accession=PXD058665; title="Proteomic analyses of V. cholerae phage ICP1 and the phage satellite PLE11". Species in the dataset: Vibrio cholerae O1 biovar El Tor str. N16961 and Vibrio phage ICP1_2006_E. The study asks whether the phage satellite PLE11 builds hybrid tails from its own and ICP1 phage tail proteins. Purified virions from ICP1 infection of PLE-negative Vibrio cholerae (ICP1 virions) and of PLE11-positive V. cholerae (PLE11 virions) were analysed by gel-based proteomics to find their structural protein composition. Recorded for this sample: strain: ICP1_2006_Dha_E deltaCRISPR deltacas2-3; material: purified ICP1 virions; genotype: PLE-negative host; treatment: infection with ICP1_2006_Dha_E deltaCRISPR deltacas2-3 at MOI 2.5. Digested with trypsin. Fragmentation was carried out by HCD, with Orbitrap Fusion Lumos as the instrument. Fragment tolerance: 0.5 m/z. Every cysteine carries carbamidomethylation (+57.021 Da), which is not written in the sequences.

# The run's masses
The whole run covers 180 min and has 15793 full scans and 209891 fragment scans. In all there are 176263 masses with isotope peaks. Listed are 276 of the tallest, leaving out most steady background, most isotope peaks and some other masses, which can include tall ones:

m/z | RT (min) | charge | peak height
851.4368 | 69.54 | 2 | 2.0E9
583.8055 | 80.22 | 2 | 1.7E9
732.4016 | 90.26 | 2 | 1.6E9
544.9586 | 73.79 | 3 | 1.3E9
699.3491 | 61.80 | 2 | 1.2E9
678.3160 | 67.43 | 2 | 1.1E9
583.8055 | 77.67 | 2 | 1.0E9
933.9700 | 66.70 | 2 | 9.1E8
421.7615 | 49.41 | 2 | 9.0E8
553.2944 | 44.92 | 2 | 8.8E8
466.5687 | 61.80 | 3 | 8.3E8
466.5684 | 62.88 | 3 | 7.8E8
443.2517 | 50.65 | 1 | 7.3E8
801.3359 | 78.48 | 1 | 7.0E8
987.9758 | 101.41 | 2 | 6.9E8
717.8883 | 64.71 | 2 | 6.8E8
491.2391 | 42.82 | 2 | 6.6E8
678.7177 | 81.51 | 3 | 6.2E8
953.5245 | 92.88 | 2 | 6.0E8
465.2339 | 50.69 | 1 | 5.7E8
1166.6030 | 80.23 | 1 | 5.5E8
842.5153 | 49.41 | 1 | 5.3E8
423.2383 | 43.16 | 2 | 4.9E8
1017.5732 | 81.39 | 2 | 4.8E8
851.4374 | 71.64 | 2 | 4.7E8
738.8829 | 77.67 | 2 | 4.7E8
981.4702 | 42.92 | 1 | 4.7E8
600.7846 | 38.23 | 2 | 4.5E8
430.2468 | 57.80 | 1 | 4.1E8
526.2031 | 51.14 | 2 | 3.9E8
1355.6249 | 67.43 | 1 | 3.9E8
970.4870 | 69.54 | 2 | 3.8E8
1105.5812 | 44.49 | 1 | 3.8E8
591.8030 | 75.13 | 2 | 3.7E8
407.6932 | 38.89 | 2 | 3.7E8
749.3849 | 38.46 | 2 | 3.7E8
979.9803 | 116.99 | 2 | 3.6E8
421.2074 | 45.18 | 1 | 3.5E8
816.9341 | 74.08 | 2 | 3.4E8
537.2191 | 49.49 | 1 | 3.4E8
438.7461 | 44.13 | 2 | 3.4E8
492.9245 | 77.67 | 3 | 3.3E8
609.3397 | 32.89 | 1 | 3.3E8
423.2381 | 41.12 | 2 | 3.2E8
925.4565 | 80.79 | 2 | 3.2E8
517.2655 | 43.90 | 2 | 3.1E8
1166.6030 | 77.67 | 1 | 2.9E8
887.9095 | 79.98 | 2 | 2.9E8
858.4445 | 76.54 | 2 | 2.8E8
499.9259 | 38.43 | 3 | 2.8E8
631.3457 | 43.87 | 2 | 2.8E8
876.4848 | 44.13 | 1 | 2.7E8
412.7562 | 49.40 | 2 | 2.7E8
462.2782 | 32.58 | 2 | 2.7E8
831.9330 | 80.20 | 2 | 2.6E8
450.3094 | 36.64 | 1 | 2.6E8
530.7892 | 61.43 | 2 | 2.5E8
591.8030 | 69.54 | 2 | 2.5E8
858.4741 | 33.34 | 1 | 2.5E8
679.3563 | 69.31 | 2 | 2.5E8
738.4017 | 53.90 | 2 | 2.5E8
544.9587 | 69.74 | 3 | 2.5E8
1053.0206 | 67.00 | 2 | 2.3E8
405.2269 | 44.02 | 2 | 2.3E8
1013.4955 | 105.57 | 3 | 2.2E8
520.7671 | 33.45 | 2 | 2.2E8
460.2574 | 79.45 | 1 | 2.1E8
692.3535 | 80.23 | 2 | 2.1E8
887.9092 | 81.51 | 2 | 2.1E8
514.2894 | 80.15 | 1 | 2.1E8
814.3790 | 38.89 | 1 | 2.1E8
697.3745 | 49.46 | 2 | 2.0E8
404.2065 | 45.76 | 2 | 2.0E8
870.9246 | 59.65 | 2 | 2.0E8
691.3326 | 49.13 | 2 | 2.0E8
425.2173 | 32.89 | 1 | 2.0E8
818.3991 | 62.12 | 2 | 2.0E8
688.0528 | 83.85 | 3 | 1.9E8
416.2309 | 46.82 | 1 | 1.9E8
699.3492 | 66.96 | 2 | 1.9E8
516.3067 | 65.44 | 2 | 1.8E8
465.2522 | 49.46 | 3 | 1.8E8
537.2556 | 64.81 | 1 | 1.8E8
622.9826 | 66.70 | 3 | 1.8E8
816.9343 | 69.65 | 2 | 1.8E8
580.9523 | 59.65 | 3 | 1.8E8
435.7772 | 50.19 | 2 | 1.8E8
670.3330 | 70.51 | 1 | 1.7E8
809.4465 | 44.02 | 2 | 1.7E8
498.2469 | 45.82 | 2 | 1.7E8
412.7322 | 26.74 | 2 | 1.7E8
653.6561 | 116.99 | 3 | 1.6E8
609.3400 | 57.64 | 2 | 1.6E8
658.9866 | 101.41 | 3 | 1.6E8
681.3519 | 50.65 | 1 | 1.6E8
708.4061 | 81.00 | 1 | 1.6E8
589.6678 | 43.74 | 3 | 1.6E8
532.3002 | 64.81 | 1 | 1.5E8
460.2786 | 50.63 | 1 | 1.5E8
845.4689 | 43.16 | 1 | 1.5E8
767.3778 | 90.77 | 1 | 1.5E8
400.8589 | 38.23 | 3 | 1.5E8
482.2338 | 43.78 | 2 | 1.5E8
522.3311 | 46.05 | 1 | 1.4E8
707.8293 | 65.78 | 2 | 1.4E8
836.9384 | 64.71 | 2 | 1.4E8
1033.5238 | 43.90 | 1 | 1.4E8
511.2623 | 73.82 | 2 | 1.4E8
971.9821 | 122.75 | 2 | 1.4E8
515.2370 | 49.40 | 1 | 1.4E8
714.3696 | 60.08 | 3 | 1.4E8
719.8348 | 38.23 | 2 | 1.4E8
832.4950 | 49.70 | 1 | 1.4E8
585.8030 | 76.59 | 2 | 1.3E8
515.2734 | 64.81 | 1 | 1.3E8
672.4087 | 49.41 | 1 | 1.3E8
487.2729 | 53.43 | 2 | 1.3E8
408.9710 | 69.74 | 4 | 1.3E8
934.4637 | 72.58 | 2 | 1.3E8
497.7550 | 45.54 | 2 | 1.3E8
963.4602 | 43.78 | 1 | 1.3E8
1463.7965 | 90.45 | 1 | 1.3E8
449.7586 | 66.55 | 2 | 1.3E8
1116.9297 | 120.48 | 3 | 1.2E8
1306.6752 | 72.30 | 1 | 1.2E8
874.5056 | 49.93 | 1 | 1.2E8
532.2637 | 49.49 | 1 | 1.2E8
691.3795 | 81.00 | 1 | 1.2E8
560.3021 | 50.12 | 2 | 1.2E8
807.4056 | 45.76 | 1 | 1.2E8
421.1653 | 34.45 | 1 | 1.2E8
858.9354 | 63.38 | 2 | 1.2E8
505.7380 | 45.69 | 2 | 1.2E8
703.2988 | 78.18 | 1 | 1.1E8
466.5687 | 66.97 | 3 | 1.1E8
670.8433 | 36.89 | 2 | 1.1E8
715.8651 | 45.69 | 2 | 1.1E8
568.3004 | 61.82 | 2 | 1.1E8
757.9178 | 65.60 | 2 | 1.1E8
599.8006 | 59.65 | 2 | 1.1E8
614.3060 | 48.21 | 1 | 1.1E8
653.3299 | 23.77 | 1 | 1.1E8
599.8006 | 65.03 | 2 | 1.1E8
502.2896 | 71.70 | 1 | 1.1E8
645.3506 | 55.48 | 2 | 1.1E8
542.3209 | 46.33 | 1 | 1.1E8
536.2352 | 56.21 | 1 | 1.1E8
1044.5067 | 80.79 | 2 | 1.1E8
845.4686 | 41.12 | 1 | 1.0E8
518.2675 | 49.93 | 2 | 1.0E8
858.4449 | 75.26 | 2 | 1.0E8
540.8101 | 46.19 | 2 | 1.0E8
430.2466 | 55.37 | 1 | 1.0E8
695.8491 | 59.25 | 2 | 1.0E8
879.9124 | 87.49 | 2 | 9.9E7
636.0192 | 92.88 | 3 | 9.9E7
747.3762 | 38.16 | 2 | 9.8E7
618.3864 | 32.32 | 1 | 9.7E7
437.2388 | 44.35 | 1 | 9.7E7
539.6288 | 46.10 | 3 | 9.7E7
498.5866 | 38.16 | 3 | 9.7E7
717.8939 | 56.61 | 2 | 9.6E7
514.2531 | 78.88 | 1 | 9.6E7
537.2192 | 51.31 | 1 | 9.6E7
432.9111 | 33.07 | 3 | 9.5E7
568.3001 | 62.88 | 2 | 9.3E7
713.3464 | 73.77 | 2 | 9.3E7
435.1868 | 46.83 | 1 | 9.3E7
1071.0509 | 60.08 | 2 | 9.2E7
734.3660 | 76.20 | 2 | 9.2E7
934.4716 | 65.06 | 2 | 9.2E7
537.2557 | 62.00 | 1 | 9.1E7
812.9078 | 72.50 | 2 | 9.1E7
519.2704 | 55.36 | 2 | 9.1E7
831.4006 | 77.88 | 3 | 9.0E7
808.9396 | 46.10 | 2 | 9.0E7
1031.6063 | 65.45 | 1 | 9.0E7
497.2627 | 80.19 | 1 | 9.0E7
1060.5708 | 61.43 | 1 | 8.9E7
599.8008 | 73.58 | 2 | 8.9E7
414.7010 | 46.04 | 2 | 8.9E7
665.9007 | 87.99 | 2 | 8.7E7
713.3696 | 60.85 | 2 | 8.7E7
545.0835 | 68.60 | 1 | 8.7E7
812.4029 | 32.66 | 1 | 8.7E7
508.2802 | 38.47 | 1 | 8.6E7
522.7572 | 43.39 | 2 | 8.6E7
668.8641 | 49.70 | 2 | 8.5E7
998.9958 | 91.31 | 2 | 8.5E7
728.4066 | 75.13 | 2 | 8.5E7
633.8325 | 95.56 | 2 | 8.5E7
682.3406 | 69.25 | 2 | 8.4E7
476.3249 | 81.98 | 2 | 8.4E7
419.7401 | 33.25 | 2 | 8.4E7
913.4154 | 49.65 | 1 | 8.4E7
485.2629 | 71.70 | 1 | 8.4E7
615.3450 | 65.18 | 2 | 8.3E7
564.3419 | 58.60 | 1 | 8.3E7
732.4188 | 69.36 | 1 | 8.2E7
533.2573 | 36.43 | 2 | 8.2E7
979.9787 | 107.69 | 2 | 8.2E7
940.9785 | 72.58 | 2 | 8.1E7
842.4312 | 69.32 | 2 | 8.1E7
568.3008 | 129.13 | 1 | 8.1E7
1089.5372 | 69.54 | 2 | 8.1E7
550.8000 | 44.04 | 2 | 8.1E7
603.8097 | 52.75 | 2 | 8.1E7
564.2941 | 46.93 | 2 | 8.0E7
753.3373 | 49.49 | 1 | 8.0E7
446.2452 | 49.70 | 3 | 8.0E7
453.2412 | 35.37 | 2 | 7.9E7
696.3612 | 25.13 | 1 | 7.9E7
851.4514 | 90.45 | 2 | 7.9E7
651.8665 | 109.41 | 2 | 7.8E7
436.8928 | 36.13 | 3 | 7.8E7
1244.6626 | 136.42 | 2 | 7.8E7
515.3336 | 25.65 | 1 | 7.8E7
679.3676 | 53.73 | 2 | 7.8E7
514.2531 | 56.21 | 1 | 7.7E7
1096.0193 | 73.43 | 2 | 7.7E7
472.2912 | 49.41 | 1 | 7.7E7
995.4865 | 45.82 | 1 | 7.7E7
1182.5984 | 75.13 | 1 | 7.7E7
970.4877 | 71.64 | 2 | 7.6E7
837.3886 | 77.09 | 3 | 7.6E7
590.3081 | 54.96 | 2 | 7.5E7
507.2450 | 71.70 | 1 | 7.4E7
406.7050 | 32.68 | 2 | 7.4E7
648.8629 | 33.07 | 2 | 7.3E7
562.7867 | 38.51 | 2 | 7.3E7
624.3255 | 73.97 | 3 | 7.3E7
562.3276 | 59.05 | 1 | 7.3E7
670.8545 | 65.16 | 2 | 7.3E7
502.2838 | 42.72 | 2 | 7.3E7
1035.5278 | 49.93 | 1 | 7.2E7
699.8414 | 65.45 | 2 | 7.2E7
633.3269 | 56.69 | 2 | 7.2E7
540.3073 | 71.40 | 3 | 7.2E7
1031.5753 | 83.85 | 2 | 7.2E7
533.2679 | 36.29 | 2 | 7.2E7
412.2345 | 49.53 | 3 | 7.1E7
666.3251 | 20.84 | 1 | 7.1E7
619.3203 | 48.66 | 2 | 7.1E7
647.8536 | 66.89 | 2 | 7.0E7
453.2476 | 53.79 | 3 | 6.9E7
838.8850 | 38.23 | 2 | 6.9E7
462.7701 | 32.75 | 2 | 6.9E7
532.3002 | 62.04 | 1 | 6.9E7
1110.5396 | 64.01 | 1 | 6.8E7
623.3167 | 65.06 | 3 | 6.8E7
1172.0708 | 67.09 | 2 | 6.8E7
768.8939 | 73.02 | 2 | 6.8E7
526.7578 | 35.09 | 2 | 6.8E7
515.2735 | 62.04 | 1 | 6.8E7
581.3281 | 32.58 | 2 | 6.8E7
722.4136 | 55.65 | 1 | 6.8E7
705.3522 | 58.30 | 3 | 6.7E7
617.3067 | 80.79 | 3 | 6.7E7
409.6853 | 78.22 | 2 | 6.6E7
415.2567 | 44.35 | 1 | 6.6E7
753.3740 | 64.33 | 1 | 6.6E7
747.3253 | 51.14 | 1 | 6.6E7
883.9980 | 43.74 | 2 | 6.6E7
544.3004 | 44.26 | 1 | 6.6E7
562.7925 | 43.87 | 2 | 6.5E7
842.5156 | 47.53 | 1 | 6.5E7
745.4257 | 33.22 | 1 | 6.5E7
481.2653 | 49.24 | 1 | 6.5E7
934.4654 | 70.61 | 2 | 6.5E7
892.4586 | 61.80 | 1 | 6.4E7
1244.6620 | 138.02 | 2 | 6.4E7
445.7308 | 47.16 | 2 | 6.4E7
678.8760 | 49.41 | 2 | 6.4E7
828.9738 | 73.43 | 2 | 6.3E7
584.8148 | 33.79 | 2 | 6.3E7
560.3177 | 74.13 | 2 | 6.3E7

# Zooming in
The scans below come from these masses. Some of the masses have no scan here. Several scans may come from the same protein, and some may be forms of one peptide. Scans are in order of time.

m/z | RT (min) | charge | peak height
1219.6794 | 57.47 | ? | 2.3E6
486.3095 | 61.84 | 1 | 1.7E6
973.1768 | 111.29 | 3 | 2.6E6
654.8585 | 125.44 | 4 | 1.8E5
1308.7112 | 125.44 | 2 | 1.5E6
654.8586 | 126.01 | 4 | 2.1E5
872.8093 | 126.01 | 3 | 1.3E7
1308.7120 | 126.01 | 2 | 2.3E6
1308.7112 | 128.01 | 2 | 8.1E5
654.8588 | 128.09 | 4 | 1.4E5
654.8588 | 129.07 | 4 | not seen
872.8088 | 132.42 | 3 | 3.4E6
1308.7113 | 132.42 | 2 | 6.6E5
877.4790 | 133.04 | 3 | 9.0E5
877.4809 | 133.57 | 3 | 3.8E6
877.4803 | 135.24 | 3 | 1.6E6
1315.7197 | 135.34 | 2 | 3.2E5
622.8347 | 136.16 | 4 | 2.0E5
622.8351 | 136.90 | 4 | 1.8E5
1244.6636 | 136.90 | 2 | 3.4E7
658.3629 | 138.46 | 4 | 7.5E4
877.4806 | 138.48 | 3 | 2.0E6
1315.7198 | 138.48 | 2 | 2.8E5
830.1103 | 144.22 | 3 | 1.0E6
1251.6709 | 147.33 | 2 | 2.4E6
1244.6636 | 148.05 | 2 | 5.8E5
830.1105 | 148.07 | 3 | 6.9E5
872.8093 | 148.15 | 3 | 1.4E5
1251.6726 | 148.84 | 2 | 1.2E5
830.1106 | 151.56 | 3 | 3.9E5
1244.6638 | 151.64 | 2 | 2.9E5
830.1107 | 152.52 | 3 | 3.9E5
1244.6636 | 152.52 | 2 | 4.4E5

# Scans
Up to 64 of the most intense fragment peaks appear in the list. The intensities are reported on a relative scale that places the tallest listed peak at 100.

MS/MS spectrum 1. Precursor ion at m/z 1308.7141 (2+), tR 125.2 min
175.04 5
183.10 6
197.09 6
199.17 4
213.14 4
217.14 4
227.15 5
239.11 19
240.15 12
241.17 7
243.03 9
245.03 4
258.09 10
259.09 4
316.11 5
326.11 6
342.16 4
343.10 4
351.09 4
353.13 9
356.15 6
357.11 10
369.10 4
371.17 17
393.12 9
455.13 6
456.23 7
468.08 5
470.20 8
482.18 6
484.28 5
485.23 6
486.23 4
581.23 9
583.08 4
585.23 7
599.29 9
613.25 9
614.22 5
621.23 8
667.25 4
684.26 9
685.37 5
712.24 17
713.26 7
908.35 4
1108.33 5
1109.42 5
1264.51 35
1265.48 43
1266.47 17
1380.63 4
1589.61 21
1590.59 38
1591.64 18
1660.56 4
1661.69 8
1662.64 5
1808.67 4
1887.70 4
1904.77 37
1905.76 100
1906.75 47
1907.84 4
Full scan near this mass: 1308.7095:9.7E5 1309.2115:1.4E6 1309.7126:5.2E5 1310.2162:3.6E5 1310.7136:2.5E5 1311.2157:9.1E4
Annotated peaks: 175.04 (y1+), 393.12 (y3+), 621.23 (y5+), 908.35 (y8+), 1108.33 (y10+), 1264.51 (y12+), 1589.61 (y15+), 1904.77 (y18+), 258.09 (b2+), 371.17 (b3+), 484.28 (b4+), 613.25 (b5+), 712.24 (b6+), 353.13 (b3-H2O+), 456.23 (a4+), 585.23 (a5+), 684.26 (a6+), 713.26 (b6+ 13C)
Interpretation: KEIIEVPFAPLDGVTVASEVEAFR
Confidence in the match: very high

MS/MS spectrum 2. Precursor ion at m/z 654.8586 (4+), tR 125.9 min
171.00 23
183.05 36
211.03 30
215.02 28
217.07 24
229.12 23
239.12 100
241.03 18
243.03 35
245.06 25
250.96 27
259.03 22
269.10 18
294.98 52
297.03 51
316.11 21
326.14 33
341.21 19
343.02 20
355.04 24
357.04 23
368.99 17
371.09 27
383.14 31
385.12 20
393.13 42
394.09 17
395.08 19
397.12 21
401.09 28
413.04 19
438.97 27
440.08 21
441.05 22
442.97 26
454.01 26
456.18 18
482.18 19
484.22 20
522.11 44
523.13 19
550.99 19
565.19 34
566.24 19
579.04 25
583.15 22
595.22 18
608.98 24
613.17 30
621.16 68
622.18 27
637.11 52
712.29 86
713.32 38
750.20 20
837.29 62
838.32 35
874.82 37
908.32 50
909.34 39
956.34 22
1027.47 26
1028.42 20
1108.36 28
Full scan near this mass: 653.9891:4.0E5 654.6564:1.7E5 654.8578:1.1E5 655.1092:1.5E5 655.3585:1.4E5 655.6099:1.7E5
The same neutral mass as scan 1, in a different charge state. Recurring here: scan 1's b3+, b4+, b5+, b6+, y3+, y5+, y8+ and y10+.
Annotated peaks: 393.13 (y3+), 522.11 (y4+), 621.16 (y5+), 750.20 (y6+), 837.29 (y7+), 908.32 (y8+), 1108.36 (y10+), 371.09 (b3+), 484.22 (b4+), 243.03 (b4++), 613.17 (b5+), 712.29 (b6+), 956.34 (b8+), 1027.47 (b9+), 241.03 (b2-NH3+), 595.22 (b5-H2O+), 343.02 (a3+), 456.18 (a4+), 523.13 (y4+ 13C), 622.18 (y5+ 13C), 713.32 (b6+ 13C), 838.32 (y7+ 13C), 1028.42 (b9+ 13C)
Interpretation: KEIIEVPFAPLDGVTVASEVEAFR
Confidence in the match: very high

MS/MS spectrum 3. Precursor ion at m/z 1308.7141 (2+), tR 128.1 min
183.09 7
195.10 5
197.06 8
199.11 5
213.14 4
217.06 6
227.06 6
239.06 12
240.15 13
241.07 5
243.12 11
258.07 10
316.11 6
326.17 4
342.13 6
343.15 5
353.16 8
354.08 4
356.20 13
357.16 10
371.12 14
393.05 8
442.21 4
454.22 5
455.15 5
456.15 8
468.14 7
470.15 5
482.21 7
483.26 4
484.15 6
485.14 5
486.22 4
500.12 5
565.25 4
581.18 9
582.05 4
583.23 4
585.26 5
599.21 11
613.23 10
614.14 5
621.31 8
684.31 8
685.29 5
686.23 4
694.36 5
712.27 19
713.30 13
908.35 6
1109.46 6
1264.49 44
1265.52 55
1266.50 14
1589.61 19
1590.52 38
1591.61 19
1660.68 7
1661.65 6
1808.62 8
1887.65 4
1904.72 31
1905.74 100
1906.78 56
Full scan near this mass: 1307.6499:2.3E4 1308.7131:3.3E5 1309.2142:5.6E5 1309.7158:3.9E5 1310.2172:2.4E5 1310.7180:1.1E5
Same precursor as scan 1, but 3 min later. Shared peaks include that scan's b5+, b6+, y3+, y5+, y8+, y12+, y15+ and y18+.
Annotated peaks: 393.05 (y3+), 621.31 (y5+), 908.35 (y8+), 1264.49 (y12+), 1589.61 (y15+), 1660.68 (y16+), 1904.72 (y18+), 258.07 (b2+), 371.12 (b3+), 484.15 (b4+), 613.23 (b5+), 712.27 (b6+), 353.16 (b3-H2O+), 694.36 (b6-H2O+), 456.15 (a4+), 585.26 (a5+), 684.31 (a6+), 614.14 (b5+ 13C), 1661.65 (y16+ 13C)
Interpretation: KEIIEVPFAPLDGVTVASEVEAFR
Confidence in the match: high

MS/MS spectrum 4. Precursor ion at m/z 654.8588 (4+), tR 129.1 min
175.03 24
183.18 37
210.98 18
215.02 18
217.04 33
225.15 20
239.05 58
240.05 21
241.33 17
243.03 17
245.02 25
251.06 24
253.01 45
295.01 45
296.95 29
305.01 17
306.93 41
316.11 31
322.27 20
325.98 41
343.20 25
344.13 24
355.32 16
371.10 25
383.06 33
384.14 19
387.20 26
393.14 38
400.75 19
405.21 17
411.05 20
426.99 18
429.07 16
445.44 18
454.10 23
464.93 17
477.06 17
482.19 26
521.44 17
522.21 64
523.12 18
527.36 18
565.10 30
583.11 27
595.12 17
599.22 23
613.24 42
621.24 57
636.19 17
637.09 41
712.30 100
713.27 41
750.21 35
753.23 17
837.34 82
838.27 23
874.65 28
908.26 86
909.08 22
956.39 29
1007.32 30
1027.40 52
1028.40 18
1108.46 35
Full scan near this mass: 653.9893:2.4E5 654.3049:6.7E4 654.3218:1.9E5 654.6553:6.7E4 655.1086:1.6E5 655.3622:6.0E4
The same precursor as scan 2, but 3 min later. Recurring here: that scan's b9+, y3+, y4+, y5+, y6+, y7+, y8+ and y10+.
Annotated peaks: 175.03 (y1+), 393.14 (y3+), 522.21 (y4+), 621.24 (y5+), 750.21 (y6+), 837.34 (y7+), 908.26 (y8+), 1007.32 (y9+), 1108.46 (y10+), 371.10 (b3+), 243.03 (b4++), 613.24 (b5+), 712.30 (b6+), 405.21 (b7++), 956.39 (b8+), 1027.40 (b9+), 305.01 (y2-NH3+), 343.20 (a3+), 523.12 (y4+ 13C), 713.27 (b6+ 13C), 838.27 (y7+ 13C), 909.08 (y8+ 13C), 1028.40 (b9+ 13C)
Interpretation: KEIIEVPFAPLDGVTVASEVEAFR
Confidence in the match: very high

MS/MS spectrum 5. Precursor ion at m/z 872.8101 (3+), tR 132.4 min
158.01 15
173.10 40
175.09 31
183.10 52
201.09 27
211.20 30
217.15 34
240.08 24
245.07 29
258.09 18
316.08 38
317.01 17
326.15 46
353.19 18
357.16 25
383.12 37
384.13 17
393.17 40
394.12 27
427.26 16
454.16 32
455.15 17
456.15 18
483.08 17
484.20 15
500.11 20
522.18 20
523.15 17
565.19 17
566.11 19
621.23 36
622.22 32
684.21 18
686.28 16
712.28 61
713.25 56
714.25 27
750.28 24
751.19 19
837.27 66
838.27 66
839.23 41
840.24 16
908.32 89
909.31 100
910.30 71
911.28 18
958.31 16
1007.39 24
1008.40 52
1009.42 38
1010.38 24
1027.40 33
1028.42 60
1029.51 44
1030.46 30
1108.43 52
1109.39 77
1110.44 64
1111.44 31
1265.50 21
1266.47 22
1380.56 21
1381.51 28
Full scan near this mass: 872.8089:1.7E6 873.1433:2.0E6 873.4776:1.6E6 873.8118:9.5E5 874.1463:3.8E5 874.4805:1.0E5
The same neutral mass as scan 4, in a different charge state, but 3 min later. Shared peaks include that scan's y3+, y4+, y5+, y6+, y7+, y8+, y9+ and y10+.
Annotated peaks: 175.09 (y1+), 393.17 (y3+), 522.18 (y4+), 621.23 (y5+), 750.28 (y6+), 837.27 (y7+), 908.32 (y8+), 1007.39 (y9+), 1108.43 (y10+), 258.09 (b2+), 712.28 (b6+), 1027.40 (b9+), 158.01 (y1-NH3+), 240.08 (b2-H2O+), 353.19 (b3-H2O+), 456.15 (a4+)
Interpretation: KEIIEVPFAPLDGVTVASEVEAFR
Confidence in the match: very high

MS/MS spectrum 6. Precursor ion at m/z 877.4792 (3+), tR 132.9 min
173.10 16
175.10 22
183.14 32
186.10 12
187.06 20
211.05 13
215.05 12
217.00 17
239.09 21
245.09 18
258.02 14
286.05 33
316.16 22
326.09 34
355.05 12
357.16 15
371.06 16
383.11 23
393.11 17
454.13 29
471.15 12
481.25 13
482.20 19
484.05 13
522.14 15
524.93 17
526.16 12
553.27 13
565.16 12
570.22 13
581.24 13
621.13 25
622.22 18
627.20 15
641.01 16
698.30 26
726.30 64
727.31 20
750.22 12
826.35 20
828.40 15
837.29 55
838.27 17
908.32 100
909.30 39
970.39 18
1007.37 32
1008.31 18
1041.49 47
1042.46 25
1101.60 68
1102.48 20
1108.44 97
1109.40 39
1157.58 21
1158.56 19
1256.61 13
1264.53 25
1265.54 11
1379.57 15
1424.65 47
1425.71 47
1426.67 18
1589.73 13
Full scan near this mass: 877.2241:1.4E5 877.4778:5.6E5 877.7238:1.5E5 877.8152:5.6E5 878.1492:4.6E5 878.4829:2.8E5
Against scan 1, the neutral mass is about 14.00 Da heavier. Recurring here: scan 1's b3+, y1+, y3+, y5+, y8+, y10+, y12+ and y15+. Moved by the same mass: scan 1's b5+ to 627.20, b6+ to 726.30.
Annotated peaks: 175.10 (y1+), 393.11 (y3+), 522.14 (y4+), 621.13 (y5+), 750.22 (y6+), 837.29 (y7+), 908.32 (y8+), 1007.37 (y9+), 1108.44 (y10+), 1264.53 (y12+), 1379.57 (y13+), 1589.73 (y15+), 258.02 (b2+), 371.06 (b3+), 186.10 (b3++), 627.20 (b5+), 726.30 (b6+), 970.39 (b8+), 1041.49 (b9+), 570.22 (b10++), 698.30 (a6+), 727.31 (b6+ 13C), 838.27 (y7+ 13C), 909.30 (y8+ 13C), 1008.31 (y9+ 13C), 1042.46 (b9+ 13C), 1109.40 (y10+ 13C), 1265.54 (y12+ 13C)
Interpretation: KEIIE[+14.0157]VPFAPLDGVTVASEVEAFR
Confidence in the match: high

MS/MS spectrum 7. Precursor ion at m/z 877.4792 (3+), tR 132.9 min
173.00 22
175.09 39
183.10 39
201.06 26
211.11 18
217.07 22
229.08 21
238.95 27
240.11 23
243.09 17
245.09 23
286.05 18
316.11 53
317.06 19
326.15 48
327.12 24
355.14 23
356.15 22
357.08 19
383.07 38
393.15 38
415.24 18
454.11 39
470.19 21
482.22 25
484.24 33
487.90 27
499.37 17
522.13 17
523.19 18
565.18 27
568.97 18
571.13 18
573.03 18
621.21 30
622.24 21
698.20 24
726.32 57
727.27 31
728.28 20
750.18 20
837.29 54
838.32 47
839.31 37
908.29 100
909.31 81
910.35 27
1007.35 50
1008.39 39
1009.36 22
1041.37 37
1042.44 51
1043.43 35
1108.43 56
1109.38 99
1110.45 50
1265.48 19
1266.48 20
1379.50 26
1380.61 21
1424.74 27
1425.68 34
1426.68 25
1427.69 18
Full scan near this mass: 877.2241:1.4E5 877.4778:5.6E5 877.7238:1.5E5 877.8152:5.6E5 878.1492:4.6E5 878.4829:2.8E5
Annotated peaks: no assignments
Interpretation: none found

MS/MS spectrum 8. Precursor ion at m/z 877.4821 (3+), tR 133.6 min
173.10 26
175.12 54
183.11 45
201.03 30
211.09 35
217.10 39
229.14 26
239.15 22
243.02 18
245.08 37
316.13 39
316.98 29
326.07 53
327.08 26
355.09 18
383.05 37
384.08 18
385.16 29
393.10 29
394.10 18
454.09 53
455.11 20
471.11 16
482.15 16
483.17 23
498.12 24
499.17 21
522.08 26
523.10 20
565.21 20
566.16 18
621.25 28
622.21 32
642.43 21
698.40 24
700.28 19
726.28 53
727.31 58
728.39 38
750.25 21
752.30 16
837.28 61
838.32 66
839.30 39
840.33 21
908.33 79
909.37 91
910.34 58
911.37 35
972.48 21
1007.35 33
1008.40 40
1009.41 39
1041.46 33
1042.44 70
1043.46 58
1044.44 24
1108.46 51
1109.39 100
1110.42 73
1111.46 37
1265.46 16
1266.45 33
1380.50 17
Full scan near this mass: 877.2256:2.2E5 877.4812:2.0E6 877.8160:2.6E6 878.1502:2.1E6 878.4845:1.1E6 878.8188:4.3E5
Annotated peaks: no assignments
Interpretation: no confident match

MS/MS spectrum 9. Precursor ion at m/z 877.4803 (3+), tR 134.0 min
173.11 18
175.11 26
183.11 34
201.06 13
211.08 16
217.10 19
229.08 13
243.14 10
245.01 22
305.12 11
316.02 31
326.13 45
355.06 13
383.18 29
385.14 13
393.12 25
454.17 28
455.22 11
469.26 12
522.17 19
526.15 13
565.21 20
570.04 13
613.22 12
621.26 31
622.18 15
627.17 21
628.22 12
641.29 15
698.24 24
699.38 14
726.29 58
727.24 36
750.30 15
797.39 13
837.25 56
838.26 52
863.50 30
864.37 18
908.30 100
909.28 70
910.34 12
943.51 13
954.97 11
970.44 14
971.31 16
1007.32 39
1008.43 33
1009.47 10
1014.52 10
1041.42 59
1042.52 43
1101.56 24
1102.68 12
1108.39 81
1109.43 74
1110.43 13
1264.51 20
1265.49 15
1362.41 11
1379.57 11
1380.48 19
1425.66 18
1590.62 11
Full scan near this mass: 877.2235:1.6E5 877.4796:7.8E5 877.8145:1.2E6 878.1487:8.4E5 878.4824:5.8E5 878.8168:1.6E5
The same precursor as scan 6. A modification may sit on another residue here, which would move the fragments between the two sites. Shared peaks include scan 6's y5+, y6+, y7+, y8+, y9+, y10+, y12+ and y13+.
Annotated peaks: 175.11 (y1+), 393.12 (y3+), 522.17 (y4+), 621.26 (y5+), 750.30 (y6+), 837.25 (y7+), 908.30 (y8+), 1007.32 (y9+), 1108.39 (y10+), 1264.51 (y12+), 1379.57 (y13+), 385.14 (b3+), 627.17 (b5+), 726.29 (b6+), 970.44 (b8+), 1041.42 (b9+), 622.18 (y5+ 13C), 909.28 (y8+ 13C), 1042.52 (b9+ 13C), 1265.49 (y12+ 13C)
Interpretation: KE[+14.0157]IIEVPFAPLDGVTVASEVEAFR
Confidence in the match: moderate
Next best: KEIIE[+14.0157]VPFAPLDGVTVASEVEAFR (very low); K[+14.0157]EIIEVPFAPLDGVTVASEVEAFR (very low)
The fragments leave the site open.

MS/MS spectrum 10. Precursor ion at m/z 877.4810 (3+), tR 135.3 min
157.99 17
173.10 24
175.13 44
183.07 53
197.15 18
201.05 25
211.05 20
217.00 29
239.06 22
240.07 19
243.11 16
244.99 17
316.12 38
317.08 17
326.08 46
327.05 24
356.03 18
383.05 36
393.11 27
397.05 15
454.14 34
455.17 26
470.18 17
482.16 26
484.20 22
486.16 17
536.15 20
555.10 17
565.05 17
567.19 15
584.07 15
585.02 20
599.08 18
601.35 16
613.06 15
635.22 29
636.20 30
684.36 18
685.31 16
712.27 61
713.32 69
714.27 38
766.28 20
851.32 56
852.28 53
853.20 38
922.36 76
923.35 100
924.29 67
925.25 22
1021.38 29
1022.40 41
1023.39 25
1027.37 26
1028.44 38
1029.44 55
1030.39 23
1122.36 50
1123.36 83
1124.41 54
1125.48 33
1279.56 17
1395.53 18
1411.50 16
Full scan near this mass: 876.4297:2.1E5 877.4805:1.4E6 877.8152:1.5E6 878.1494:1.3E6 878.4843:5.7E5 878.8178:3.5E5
Relative to scan 1, the neutral mass is about 14.01 Da heavier. Recurring here: that scan's b4+, b6+, y1+ and y3+. Moved by the same mass: scan 1's y5+ to 635.22, y8+ to 922.36, y10+ to 1122.36.
Annotated peaks: 175.13 (y1+), 393.11 (y3+), 197.15 (y3++), 536.15 (y4+), 635.22 (y5+), 851.32 (y7+), 922.36 (y8+), 1021.38 (y9+), 1122.36 (y10+), 484.20 (b4+), 712.27 (b6+), 1027.37 (b9+), 157.99 (y1-NH3+)
Interpretation: KEIIEVPFAPLDGVTVASEVE[+14.0157]AFR
Confidence in the match: high

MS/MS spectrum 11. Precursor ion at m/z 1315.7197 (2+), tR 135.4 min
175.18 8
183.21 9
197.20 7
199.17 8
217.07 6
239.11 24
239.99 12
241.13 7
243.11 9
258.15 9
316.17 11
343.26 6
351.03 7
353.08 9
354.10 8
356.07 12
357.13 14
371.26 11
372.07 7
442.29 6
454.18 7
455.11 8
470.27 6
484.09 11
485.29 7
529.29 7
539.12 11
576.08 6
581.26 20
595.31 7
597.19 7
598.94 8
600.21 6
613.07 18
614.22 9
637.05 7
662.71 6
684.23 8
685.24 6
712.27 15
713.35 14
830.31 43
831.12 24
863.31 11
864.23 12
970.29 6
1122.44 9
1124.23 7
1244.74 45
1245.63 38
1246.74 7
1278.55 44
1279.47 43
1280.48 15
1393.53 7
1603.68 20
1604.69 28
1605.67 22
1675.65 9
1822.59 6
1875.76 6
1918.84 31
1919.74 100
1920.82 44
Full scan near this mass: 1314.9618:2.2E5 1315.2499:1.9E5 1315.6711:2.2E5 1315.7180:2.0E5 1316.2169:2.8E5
Annotated peaks: 175.18 (y1+), 1122.44 (y10+), 1278.55 (y12+), 1393.53 (y13+), 1603.68 (y15+), 1918.84 (y18+), 258.15 (b2+), 371.26 (b3+), 484.09 (b4+), 613.07 (b5+), 712.27 (b6+), 353.08 (b3-H2O+), 595.31 (b5-H2O+), 343.26 (a3+), 684.23 (a6+), 614.22 (b5+ 13C), 1279.47 (y12+ 13C)
Interpretation: KEIIEVPFAPLDGVTVASEVE[+14.0157]AFR
Confidence in the match: very low
Next best: KEIIEVPFAPLDGVTVASE[+14.0157]VEAFR (very low)
The fragments leave the site open.

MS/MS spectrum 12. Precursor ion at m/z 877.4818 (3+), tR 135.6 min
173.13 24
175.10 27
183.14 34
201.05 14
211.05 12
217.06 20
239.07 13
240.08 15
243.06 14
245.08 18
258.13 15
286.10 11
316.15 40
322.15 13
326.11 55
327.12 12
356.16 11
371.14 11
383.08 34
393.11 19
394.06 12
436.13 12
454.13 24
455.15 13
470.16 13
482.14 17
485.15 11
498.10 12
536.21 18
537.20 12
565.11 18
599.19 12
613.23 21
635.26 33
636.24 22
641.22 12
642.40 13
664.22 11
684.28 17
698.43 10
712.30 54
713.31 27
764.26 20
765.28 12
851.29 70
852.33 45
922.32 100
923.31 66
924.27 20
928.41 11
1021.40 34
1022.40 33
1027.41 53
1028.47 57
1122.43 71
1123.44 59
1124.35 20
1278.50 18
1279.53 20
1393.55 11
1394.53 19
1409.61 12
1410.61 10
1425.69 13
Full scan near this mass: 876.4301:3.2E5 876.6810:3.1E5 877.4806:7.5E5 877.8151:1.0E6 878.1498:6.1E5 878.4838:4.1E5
Same precursor as scan 10 and at about the same time. Recurring here: scan 10's y1+, y3+, y4+, y5+, y7+, y8+, y9+ and y10+.
Annotated peaks: 175.10 (y1+), 322.15 (y2+), 393.11 (y3+), 536.21 (y4+), 635.26 (y5+), 764.26 (y6+), 383.08 (y6++), 851.29 (y7+), 922.32 (y8+), 1021.40 (y9+), 1122.43 (y10+), 1278.50 (y12+), 1393.55 (y13+), 258.13 (b2+), 371.14 (b3+), 243.06 (b4++), 613.23 (b5+), 712.30 (b6+), 1027.41 (b9+), 1409.61 (b13+), 240.08 (b2-H2O+), 684.28 (a6+), 928.41 (a8+), 713.31 (b6+ 13C), 765.28 (y6+ 13C), 852.33 (y7+ 13C), 923.31 (y8+ 13C), 1123.44 (y10+ 13C), 1410.61 (b13+ 13C)
Interpretation: KEIIEVPFAPLDGVTVASEVE[+14.0157]AFR
Confidence in the match: high

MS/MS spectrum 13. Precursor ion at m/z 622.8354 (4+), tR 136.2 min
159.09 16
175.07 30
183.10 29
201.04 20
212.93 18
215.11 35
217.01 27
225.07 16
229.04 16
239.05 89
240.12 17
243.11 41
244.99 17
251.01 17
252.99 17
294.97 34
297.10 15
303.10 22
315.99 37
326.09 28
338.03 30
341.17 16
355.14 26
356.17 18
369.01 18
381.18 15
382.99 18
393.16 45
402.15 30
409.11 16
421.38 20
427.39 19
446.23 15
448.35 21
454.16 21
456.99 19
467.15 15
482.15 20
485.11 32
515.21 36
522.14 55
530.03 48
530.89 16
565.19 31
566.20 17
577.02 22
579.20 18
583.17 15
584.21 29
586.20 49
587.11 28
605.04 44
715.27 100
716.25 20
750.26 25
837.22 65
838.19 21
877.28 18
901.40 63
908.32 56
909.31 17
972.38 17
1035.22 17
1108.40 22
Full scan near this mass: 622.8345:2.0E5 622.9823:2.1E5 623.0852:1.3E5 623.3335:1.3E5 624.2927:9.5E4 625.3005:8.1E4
Compared with scan 2, the neutral mass is about 128.09 Da lighter. Recurring here: that scan's y3+, y4+, y6+, y7+, y8+ and y10+. Shifted by that mass: scan 2's b3+ to 243.11 (b2+ here), b5+ to 485.11 (b4+ here), b6+ to 584.21 (b5+ here).
Annotated peaks: 175.07 (y1+), 393.16 (y3+), 522.14 (y4+), 750.26 (y6+), 837.22 (y7+), 908.32 (y8+), 1108.40 (y10+), 243.11 (b2+), 485.11 (b4+), 584.21 (b5+), 225.07 (b2-H2O+), 338.03 (b3-H2O+), 467.15 (b4-H2O+), 215.11 (a2+), 838.19 (y7+ 13C), 909.31 (y8+ 13C)
Interpretation: EIIEVPFAPLDGVTVASEVEAFR
Confidence in the match: very high

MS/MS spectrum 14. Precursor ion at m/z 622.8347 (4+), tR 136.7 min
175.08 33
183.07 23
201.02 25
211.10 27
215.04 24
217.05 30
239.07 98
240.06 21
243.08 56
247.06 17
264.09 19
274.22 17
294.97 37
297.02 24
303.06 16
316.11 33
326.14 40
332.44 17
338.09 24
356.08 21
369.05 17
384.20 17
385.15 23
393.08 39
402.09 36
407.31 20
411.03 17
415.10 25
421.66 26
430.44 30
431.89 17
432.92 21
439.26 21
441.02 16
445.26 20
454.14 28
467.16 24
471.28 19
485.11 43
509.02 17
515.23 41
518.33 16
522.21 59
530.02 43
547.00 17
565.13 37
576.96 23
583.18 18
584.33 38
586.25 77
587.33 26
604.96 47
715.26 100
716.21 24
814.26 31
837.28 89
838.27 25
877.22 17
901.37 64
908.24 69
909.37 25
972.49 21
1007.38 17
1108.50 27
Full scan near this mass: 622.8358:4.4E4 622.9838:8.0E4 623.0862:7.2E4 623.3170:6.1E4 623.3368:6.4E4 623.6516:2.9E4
Same precursor as scan 13. The peaks in common include scan 13's b4+, b5+, y1+, y3+, y4+, y7+, y8+ and y10+.
Annotated peaks: 175.08 (y1+), 393.08 (y3+), 522.21 (y4+), 837.28 (y7+), 908.24 (y8+), 1007.38 (y9+), 1108.50 (y10+), 243.08 (b2+), 356.08 (b3+), 485.11 (b4+), 584.33 (b5+), 338.09 (b3-H2O+), 467.16 (b4-H2O+), 215.04 (a2+), 838.27 (y7+ 13C), 909.37 (y8+ 13C)
Interpretation: EIIEVPFAPLDGVTVASEVEAFR
Confidence in the match: very high

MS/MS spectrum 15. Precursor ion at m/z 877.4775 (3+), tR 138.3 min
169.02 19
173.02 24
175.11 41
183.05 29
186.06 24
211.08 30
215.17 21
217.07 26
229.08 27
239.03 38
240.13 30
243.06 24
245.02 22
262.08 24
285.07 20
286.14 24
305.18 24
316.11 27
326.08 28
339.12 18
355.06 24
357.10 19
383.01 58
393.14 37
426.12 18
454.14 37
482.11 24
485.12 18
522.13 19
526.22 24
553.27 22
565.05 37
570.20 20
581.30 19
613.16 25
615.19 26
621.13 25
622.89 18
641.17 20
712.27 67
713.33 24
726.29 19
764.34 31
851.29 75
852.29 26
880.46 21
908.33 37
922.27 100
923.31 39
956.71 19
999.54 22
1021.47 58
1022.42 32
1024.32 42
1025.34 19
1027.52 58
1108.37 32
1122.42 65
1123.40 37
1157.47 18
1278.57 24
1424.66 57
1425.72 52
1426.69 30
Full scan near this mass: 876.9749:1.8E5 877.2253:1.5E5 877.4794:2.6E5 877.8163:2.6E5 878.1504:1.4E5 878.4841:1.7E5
Same precursor as scan 6, but 5 min later. A modification may sit on another residue here, which would move the fragments between the two sites. Recurring here: that scan's b3++, y1+, y3+, y4+ and y5+.
Annotated peaks: 175.11 (y1+), 393.14 (y3+), 522.13 (y4+), 621.13 (y5+), 764.34 (y6+), 851.29 (y7+), 426.12 (y7++), 922.27 (y8+), 1021.47 (y9+), 1122.42 (y10+), 1278.57 (y12+), 186.06 (b3++), 243.06 (b4++), 613.16 (b5+), 712.27 (b6+), 357.10 (b6++), 956.71 (b8+), 1027.52 (b9+), 305.18 (y2-NH3+), 999.54 (a9+), 713.33 (b6+ 13C), 852.29 (y7+ 13C), 923.31 (y8+ 13C), 1022.42 (y9+ 13C), 1123.40 (y10+ 13C)
Interpretation: KEIIEVPFAPLDGVTVASE[+14.0157]VEAFR
Confidence in the match: high

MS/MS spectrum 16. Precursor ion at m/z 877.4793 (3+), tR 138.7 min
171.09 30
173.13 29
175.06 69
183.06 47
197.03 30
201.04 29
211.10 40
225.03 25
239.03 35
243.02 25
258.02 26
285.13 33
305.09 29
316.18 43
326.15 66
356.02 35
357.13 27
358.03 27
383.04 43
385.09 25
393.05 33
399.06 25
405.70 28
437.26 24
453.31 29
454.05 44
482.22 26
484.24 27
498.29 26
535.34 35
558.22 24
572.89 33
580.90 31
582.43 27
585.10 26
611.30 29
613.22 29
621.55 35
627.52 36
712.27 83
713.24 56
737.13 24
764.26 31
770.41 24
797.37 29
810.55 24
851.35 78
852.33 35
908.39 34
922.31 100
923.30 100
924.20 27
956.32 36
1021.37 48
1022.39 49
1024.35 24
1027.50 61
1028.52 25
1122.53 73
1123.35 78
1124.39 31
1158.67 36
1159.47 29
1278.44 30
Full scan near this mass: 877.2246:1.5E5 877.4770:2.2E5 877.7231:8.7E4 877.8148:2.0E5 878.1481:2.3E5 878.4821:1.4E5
Same precursor as scan 6, but 6 min later. A modification may sit on another residue here, which would move the fragments between the two sites. Recurring here: scan 6's b2+, y1+ and y3+.
Annotated peaks: 175.06 (y1+), 393.05 (y3+), 764.26 (y6+), 851.35 (y7+), 922.31 (y8+), 1021.37 (y9+), 1122.53 (y10+), 611.30 (y11++), 1278.44 (y12+), 258.02 (b2+), 484.24 (b4+), 243.02 (b4++), 613.22 (b5+), 712.27 (b6+), 405.70 (b7++), 956.32 (b8+), 1027.50 (b9+), 305.09 (y2-NH3+), 852.33 (y7+ 13C), 1028.52 (b9+ 13C)
Interpretation: KEIIEVPFAPLDGVTVASE[+14.0157]VEAFR
Confidence in the match: moderate
Next best: KEIIEVPFAPLDGVTVASEVE[+14.0157]AFR (very low)
The fragments leave the site open.

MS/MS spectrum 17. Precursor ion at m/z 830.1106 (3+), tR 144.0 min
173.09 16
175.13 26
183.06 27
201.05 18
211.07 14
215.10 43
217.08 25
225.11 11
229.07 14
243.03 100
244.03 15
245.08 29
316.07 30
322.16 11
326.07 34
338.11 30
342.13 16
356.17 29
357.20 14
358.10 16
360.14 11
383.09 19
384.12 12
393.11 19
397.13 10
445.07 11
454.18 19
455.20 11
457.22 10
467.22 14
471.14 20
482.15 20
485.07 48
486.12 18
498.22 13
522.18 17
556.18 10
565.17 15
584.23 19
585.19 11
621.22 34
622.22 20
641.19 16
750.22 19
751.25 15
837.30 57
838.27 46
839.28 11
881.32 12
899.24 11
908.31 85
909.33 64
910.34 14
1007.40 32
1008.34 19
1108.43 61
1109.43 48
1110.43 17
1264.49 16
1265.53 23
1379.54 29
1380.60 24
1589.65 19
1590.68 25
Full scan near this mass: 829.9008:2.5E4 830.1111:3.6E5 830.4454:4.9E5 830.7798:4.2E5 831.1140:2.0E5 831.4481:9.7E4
Same neutral mass as scan 14, in a different charge state, but 7 min later. Shared peaks include that scan's b5+, y1+, y3+, y4+, y7+, y8+, y9+ and y10+.
Annotated peaks: 175.13 (y1+), 322.16 (y2+), 393.11 (y3+), 522.18 (y4+), 621.22 (y5+), 750.22 (y6+), 837.30 (y7+), 908.31 (y8+), 1007.40 (y9+), 1108.43 (y10+), 1264.49 (y12+), 1379.54 (y13+), 1589.65 (y15+), 243.03 (b2+), 356.17 (b3+), 485.07 (b4+), 584.23 (b5+), 899.24 (b8+), 641.19 (b12++), 338.11 (b3-H2O+), 467.22 (b4-H2O+), 881.32 (b8-H2O+), 215.10 (a2+), 556.18 (a5+), 486.12 (b4+ 13C), 1008.34 (y9+ 13C)
Interpretation: EIIEVPFAPLDGVTVASEVEAFR
Confidence in the match: very high

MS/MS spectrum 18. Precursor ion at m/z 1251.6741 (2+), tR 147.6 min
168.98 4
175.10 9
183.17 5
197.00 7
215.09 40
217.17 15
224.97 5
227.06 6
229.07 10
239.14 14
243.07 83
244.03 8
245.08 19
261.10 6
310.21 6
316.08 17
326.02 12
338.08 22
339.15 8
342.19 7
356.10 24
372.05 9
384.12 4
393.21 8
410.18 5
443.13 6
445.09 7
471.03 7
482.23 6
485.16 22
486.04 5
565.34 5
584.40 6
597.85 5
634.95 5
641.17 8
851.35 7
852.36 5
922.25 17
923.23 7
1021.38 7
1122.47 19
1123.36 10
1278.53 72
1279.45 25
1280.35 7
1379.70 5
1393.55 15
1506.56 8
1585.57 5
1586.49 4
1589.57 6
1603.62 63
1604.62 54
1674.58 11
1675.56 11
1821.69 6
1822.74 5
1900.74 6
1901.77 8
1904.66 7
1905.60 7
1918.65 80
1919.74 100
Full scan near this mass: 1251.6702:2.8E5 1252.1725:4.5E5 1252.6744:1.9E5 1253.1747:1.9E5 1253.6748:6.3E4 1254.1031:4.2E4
Relative to scan 13, this peptide measures about 14.02 Da heavier. Recurring here: that scan's b2+, b4+, b5+, y1+ and y3+. Moved by the same mass: that scan's y7+ to 851.35, y8+ to 922.25, y10+ to 1122.47.
Annotated peaks: 175.10 (y1+), 393.21 (y3+), 851.35 (y7+), 922.25 (y8+), 1021.38 (y9+), 1122.47 (y10+), 1278.53 (y12+), 1393.55 (y13+), 1506.56 (y14+), 1603.62 (y15+), 1674.58 (y16+), 1821.69 (y17+), 1918.65 (y18+), 243.07 (b2+), 356.10 (b3+), 485.16 (b4+), 584.40 (b5+), 1585.57 (y15-H2O+), 1900.74 (y18-H2O+), 224.97 (b2-H2O+), 338.08 (b3-H2O+), 215.09 (a2+), 486.04 (b4+ 13C), 852.36 (y7+ 13C), 923.23 (y8+ 13C), 1123.36 (y10+ 13C), 1279.45 (y12+ 13C), 1586.49 (y15-H2O+ 13C), 1604.62 (y15+ 13C), 1675.56 (y16+ 13C), 1822.74 (y17+ 13C), 1919.74 (y18+ 13C)
Interpretation: EIIEVPFAPLDGVTVASEVE[+14.0157]AFR
Confidence in the match: moderate
Next best: EIIEVPFAPLDGVTVASE[+14.0157]VEAFR (very low)
The fragments leave the site open.

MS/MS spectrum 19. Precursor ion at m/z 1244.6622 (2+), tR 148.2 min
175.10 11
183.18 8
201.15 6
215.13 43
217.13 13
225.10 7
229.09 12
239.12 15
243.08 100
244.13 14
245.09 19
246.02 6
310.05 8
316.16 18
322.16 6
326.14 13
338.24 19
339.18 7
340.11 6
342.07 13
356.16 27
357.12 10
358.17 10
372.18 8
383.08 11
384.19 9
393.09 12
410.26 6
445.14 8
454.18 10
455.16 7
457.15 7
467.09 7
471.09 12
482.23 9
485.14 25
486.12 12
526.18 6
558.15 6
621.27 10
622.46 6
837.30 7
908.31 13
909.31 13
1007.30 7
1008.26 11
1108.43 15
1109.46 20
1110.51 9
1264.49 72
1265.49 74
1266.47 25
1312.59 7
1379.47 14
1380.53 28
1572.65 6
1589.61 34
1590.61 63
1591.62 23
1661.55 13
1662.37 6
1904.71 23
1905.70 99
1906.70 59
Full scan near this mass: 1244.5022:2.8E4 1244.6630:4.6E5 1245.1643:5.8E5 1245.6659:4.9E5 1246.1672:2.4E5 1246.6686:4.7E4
Same neutral mass as scan 17, in a different charge state, but 4 min later. The peaks in common include that scan's y5+, y7+, y8+, y9+, y10+, y12+, y13+ and y15+.
Annotated peaks: 175.10 (y1+), 322.16 (y2+), 393.09 (y3+), 621.27 (y5+), 837.30 (y7+), 908.31 (y8+), 1007.30 (y9+), 1108.43 (y10+), 1264.49 (y12+), 1379.47 (y13+), 1589.61 (y15+), 1904.71 (y18+), 243.08 (b2+), 356.16 (b3+), 485.14 (b4+), 1109.46 (b10+), 1380.53 (b13+), 1572.65 (y15-NH3+), 225.10 (b2-H2O+), 338.24 (b3-H2O+), 467.09 (b4-H2O+), 215.13 (a2+), 457.15 (a4+), 1110.51 (b10+ 13C)
Interpretation: EIIEVPFAPLDGVTVASEVEAFR
Confidence in the match: very high

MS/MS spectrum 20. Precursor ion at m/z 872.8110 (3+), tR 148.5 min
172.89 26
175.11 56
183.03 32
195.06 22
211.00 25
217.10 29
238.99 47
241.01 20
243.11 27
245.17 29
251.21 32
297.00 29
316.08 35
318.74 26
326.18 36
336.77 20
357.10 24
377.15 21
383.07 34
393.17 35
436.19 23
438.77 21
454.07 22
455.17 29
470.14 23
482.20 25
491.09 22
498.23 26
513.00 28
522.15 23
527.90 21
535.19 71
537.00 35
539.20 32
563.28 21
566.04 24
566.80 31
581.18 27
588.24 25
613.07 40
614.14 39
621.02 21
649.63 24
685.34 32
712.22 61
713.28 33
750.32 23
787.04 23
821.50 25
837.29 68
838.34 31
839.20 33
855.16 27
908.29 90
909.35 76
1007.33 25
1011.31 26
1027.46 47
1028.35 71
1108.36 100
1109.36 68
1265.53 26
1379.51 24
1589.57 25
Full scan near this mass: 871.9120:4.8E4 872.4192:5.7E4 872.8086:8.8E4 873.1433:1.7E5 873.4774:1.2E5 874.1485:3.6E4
The same neutral mass as scan 1, at another charge, but 23 min later. The peaks in common include that scan's b5+, b6+, y1+, y3+, y5+, y8+, y10+ and y15+.
Annotated peaks: 175.11 (y1+), 393.17 (y3+), 522.15 (y4+), 621.02 (y5+), 750.32 (y6+), 837.29 (y7+), 908.29 (y8+), 1007.33 (y9+), 1108.36 (y10+), 1379.51 (y13+), 1589.57 (y15+), 613.07 (b5+), 712.22 (b6+), 357.10 (b6++), 1027.46 (b9+), 855.16 (b16++), 241.01 (b2-NH3+), 713.28 (b6+ 13C), 838.34 (y7+ 13C), 1109.36 (y10+ 13C)
Interpretation: KEIIEVPFAPLDGVTVASEVEAFR
Confidence in the match: very high

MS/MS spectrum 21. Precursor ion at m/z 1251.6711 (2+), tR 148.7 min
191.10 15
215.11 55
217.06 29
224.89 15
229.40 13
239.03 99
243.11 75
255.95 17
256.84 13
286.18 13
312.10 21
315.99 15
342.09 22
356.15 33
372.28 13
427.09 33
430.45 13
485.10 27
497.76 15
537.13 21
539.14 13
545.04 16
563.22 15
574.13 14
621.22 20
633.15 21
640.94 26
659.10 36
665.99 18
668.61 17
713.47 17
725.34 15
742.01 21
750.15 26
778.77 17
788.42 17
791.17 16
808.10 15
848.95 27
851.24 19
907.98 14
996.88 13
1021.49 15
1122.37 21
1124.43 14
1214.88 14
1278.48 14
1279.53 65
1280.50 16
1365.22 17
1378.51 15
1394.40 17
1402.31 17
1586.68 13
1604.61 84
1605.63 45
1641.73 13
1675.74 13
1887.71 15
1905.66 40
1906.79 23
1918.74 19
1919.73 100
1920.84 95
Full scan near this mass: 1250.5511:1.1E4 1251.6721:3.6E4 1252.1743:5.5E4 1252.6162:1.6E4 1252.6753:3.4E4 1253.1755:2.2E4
Annotated peaks: 621.22 (y5+), 851.24 (y7+), 1021.49 (y9+), 1122.37 (y10+), 1278.48 (y12+), 1918.74 (y18+), 243.11 (b2+), 356.15 (b3+), 485.10 (b4+), 1586.68 (y15-NH3+), 224.89 (b2-H2O+), 215.11 (a2+)
Interpretation: EIIEVPFAPLDGVTVASE[+14.0157]VEAFR
Confidence in the match: very low

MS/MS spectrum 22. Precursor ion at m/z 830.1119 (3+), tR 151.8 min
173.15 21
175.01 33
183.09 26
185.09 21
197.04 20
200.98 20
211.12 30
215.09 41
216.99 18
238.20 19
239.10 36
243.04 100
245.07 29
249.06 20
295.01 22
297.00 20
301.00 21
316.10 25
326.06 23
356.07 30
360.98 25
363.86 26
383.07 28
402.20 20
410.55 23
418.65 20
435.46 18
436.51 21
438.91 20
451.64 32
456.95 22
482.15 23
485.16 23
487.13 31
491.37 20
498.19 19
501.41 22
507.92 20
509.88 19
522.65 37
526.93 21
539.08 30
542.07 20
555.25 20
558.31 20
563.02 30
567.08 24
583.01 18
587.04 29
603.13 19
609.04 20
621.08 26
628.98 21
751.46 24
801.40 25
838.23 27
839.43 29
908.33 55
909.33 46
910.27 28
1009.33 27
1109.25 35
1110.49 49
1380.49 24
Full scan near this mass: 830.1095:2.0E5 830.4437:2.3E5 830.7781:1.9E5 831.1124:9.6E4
Same neutral mass as scan 13, at another charge, but 16 min later. Recurring here: that scan's b2+, b4+, y1+ and y8+.
Annotated peaks: 175.01 (y1+), 197.04 (y3++), 908.33 (y8+), 243.04 (b2+), 356.07 (b3+), 485.16 (b4+), 215.09 (a2+)
Interpretation: EIIEVPFAPLDGVTVASEVEAFR
Confidence in the match: high

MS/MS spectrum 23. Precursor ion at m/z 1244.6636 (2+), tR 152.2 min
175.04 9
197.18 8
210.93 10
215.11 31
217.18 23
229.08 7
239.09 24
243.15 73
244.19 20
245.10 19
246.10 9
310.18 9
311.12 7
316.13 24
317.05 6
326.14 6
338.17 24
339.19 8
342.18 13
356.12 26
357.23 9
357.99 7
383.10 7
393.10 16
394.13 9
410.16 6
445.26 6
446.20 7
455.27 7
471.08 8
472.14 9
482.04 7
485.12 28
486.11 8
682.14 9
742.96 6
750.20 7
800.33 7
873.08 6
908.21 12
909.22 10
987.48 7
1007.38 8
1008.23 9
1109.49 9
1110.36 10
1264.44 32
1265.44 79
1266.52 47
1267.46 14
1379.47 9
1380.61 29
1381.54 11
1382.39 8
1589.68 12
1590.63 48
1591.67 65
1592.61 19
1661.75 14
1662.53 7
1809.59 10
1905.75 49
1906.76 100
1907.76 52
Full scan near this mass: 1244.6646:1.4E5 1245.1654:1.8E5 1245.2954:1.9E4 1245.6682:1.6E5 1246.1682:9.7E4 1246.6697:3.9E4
The same neutral mass as scan 13, in a different charge state, but 16 min later. The peaks in common include scan 13's b2+, b4+, y1+, y3+, y6+ and y8+.
Annotated peaks: 175.04 (y1+), 393.10 (y3+), 750.20 (y6+), 908.21 (y8+), 1007.38 (y9+), 1264.44 (y12+), 1379.47 (y13+), 1589.68 (y15+), 243.15 (b2+), 356.12 (b3+), 485.12 (b4+), 1109.49 (b10+), 1380.61 (b13+), 338.17 (b3-H2O+), 215.11 (a2+), 800.33 (a7+), 357.23 (b3+ 13C), 486.11 (b4+ 13C), 1381.54 (b13+ 13C)
Interpretation: EIIEVPFAPLDGVTVASEVEAFR
Confidence in the match: very high

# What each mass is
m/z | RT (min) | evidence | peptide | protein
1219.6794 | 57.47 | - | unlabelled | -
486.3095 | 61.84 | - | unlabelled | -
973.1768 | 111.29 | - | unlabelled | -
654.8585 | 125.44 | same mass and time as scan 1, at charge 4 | KEIIEVPFAPLDGVTVASEVEAFR | ORF122
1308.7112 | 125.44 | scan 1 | KEIIEVPFAPLDGVTVASEVEAFR | ORF122
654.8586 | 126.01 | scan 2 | KEIIEVPFAPLDGVTVASEVEAFR | ORF122
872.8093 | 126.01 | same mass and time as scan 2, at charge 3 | KEIIEVPFAPLDGVTVASEVEAFR | ORF122
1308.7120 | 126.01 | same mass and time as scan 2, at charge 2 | KEIIEVPFAPLDGVTVASEVEAFR | ORF122
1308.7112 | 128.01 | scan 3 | KEIIEVPFAPLDGVTVASEVEAFR | ORF122
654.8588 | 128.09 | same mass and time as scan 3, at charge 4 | KEIIEVPFAPLDGVTVASEVEAFR | ORF122
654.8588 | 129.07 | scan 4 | KEIIEVPFAPLDGVTVASEVEAFR | ORF122
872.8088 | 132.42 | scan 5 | KEIIEVPFAPLDGVTVASEVEAFR | ORF122
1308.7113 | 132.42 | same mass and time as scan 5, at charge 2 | KEIIEVPFAPLDGVTVASEVEAFR | ORF122
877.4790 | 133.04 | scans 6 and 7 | KEIIE[+14.0157]VPFAPLDGVTVASEVEAFR | ORF122
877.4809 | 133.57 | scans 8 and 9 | KE[+14.0157]IIEVPFAPLDGVTVASEVEAFR (site uncertain) | ORF122
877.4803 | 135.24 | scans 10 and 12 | KEIIEVPFAPLDGVTVASEVE[+14.0157]AFR | ORF122
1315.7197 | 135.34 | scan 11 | KEIIEVPFAPLDGVTVASEVE[+14.0157]AFR (only a guess) | ORF122, if the peptide is right
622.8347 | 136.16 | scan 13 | EIIEVPFAPLDGVTVASEVEAFR | ORF122
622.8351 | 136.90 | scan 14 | EIIEVPFAPLDGVTVASEVEAFR | ORF122
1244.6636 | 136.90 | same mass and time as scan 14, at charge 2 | EIIEVPFAPLDGVTVASEVEAFR | ORF122
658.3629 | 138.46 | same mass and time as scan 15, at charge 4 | KEIIEVPFAPLDGVTVASE[+14.0157]VEAFR | ORF122
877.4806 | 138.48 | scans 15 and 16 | KEIIEVPFAPLDGVTVASE[+14.0157]VEAFR | ORF122
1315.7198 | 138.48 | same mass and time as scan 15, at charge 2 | KEIIEVPFAPLDGVTVASE[+14.0157]VEAFR | ORF122
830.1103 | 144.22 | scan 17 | EIIEVPFAPLDGVTVASEVEAFR | ORF122
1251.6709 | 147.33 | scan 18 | EIIEVPFAPLDGVTVASEVE[+14.0157]AFR (site uncertain) | ORF122
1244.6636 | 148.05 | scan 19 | EIIEVPFAPLDGVTVASEVEAFR | ORF122
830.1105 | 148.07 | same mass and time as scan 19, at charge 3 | EIIEVPFAPLDGVTVASEVEAFR | ORF122
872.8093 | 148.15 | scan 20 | KEIIEVPFAPLDGVTVASEVEAFR | ORF122
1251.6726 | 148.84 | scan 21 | EIIEVPFAPLDGVTVASE[+14.0157]VEAFR (only a guess) | ORF122, if the peptide is right
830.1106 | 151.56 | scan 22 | EIIEVPFAPLDGVTVASEVEAFR | ORF122
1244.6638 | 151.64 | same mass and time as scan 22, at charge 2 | EIIEVPFAPLDGVTVASEVEAFR | ORF122
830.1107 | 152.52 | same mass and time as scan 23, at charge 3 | EIIEVPFAPLDGVTVASEVEAFR | ORF122
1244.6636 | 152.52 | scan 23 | EIIEVPFAPLDGVTVASEVEAFR | ORF122

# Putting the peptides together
- Scans 1, 2, 3, 4, 5, 6, 9, 10, 12, 13, 14, 15, 16, 17, 18, 19, 20, 22 and 23: 2 peptides of Putative major head protein (ORF122, F1D1E5, Vibrio phage ICP1). These scans cover residues 76-99 of its 339 residues. Scans 11 and 21 may belong here too.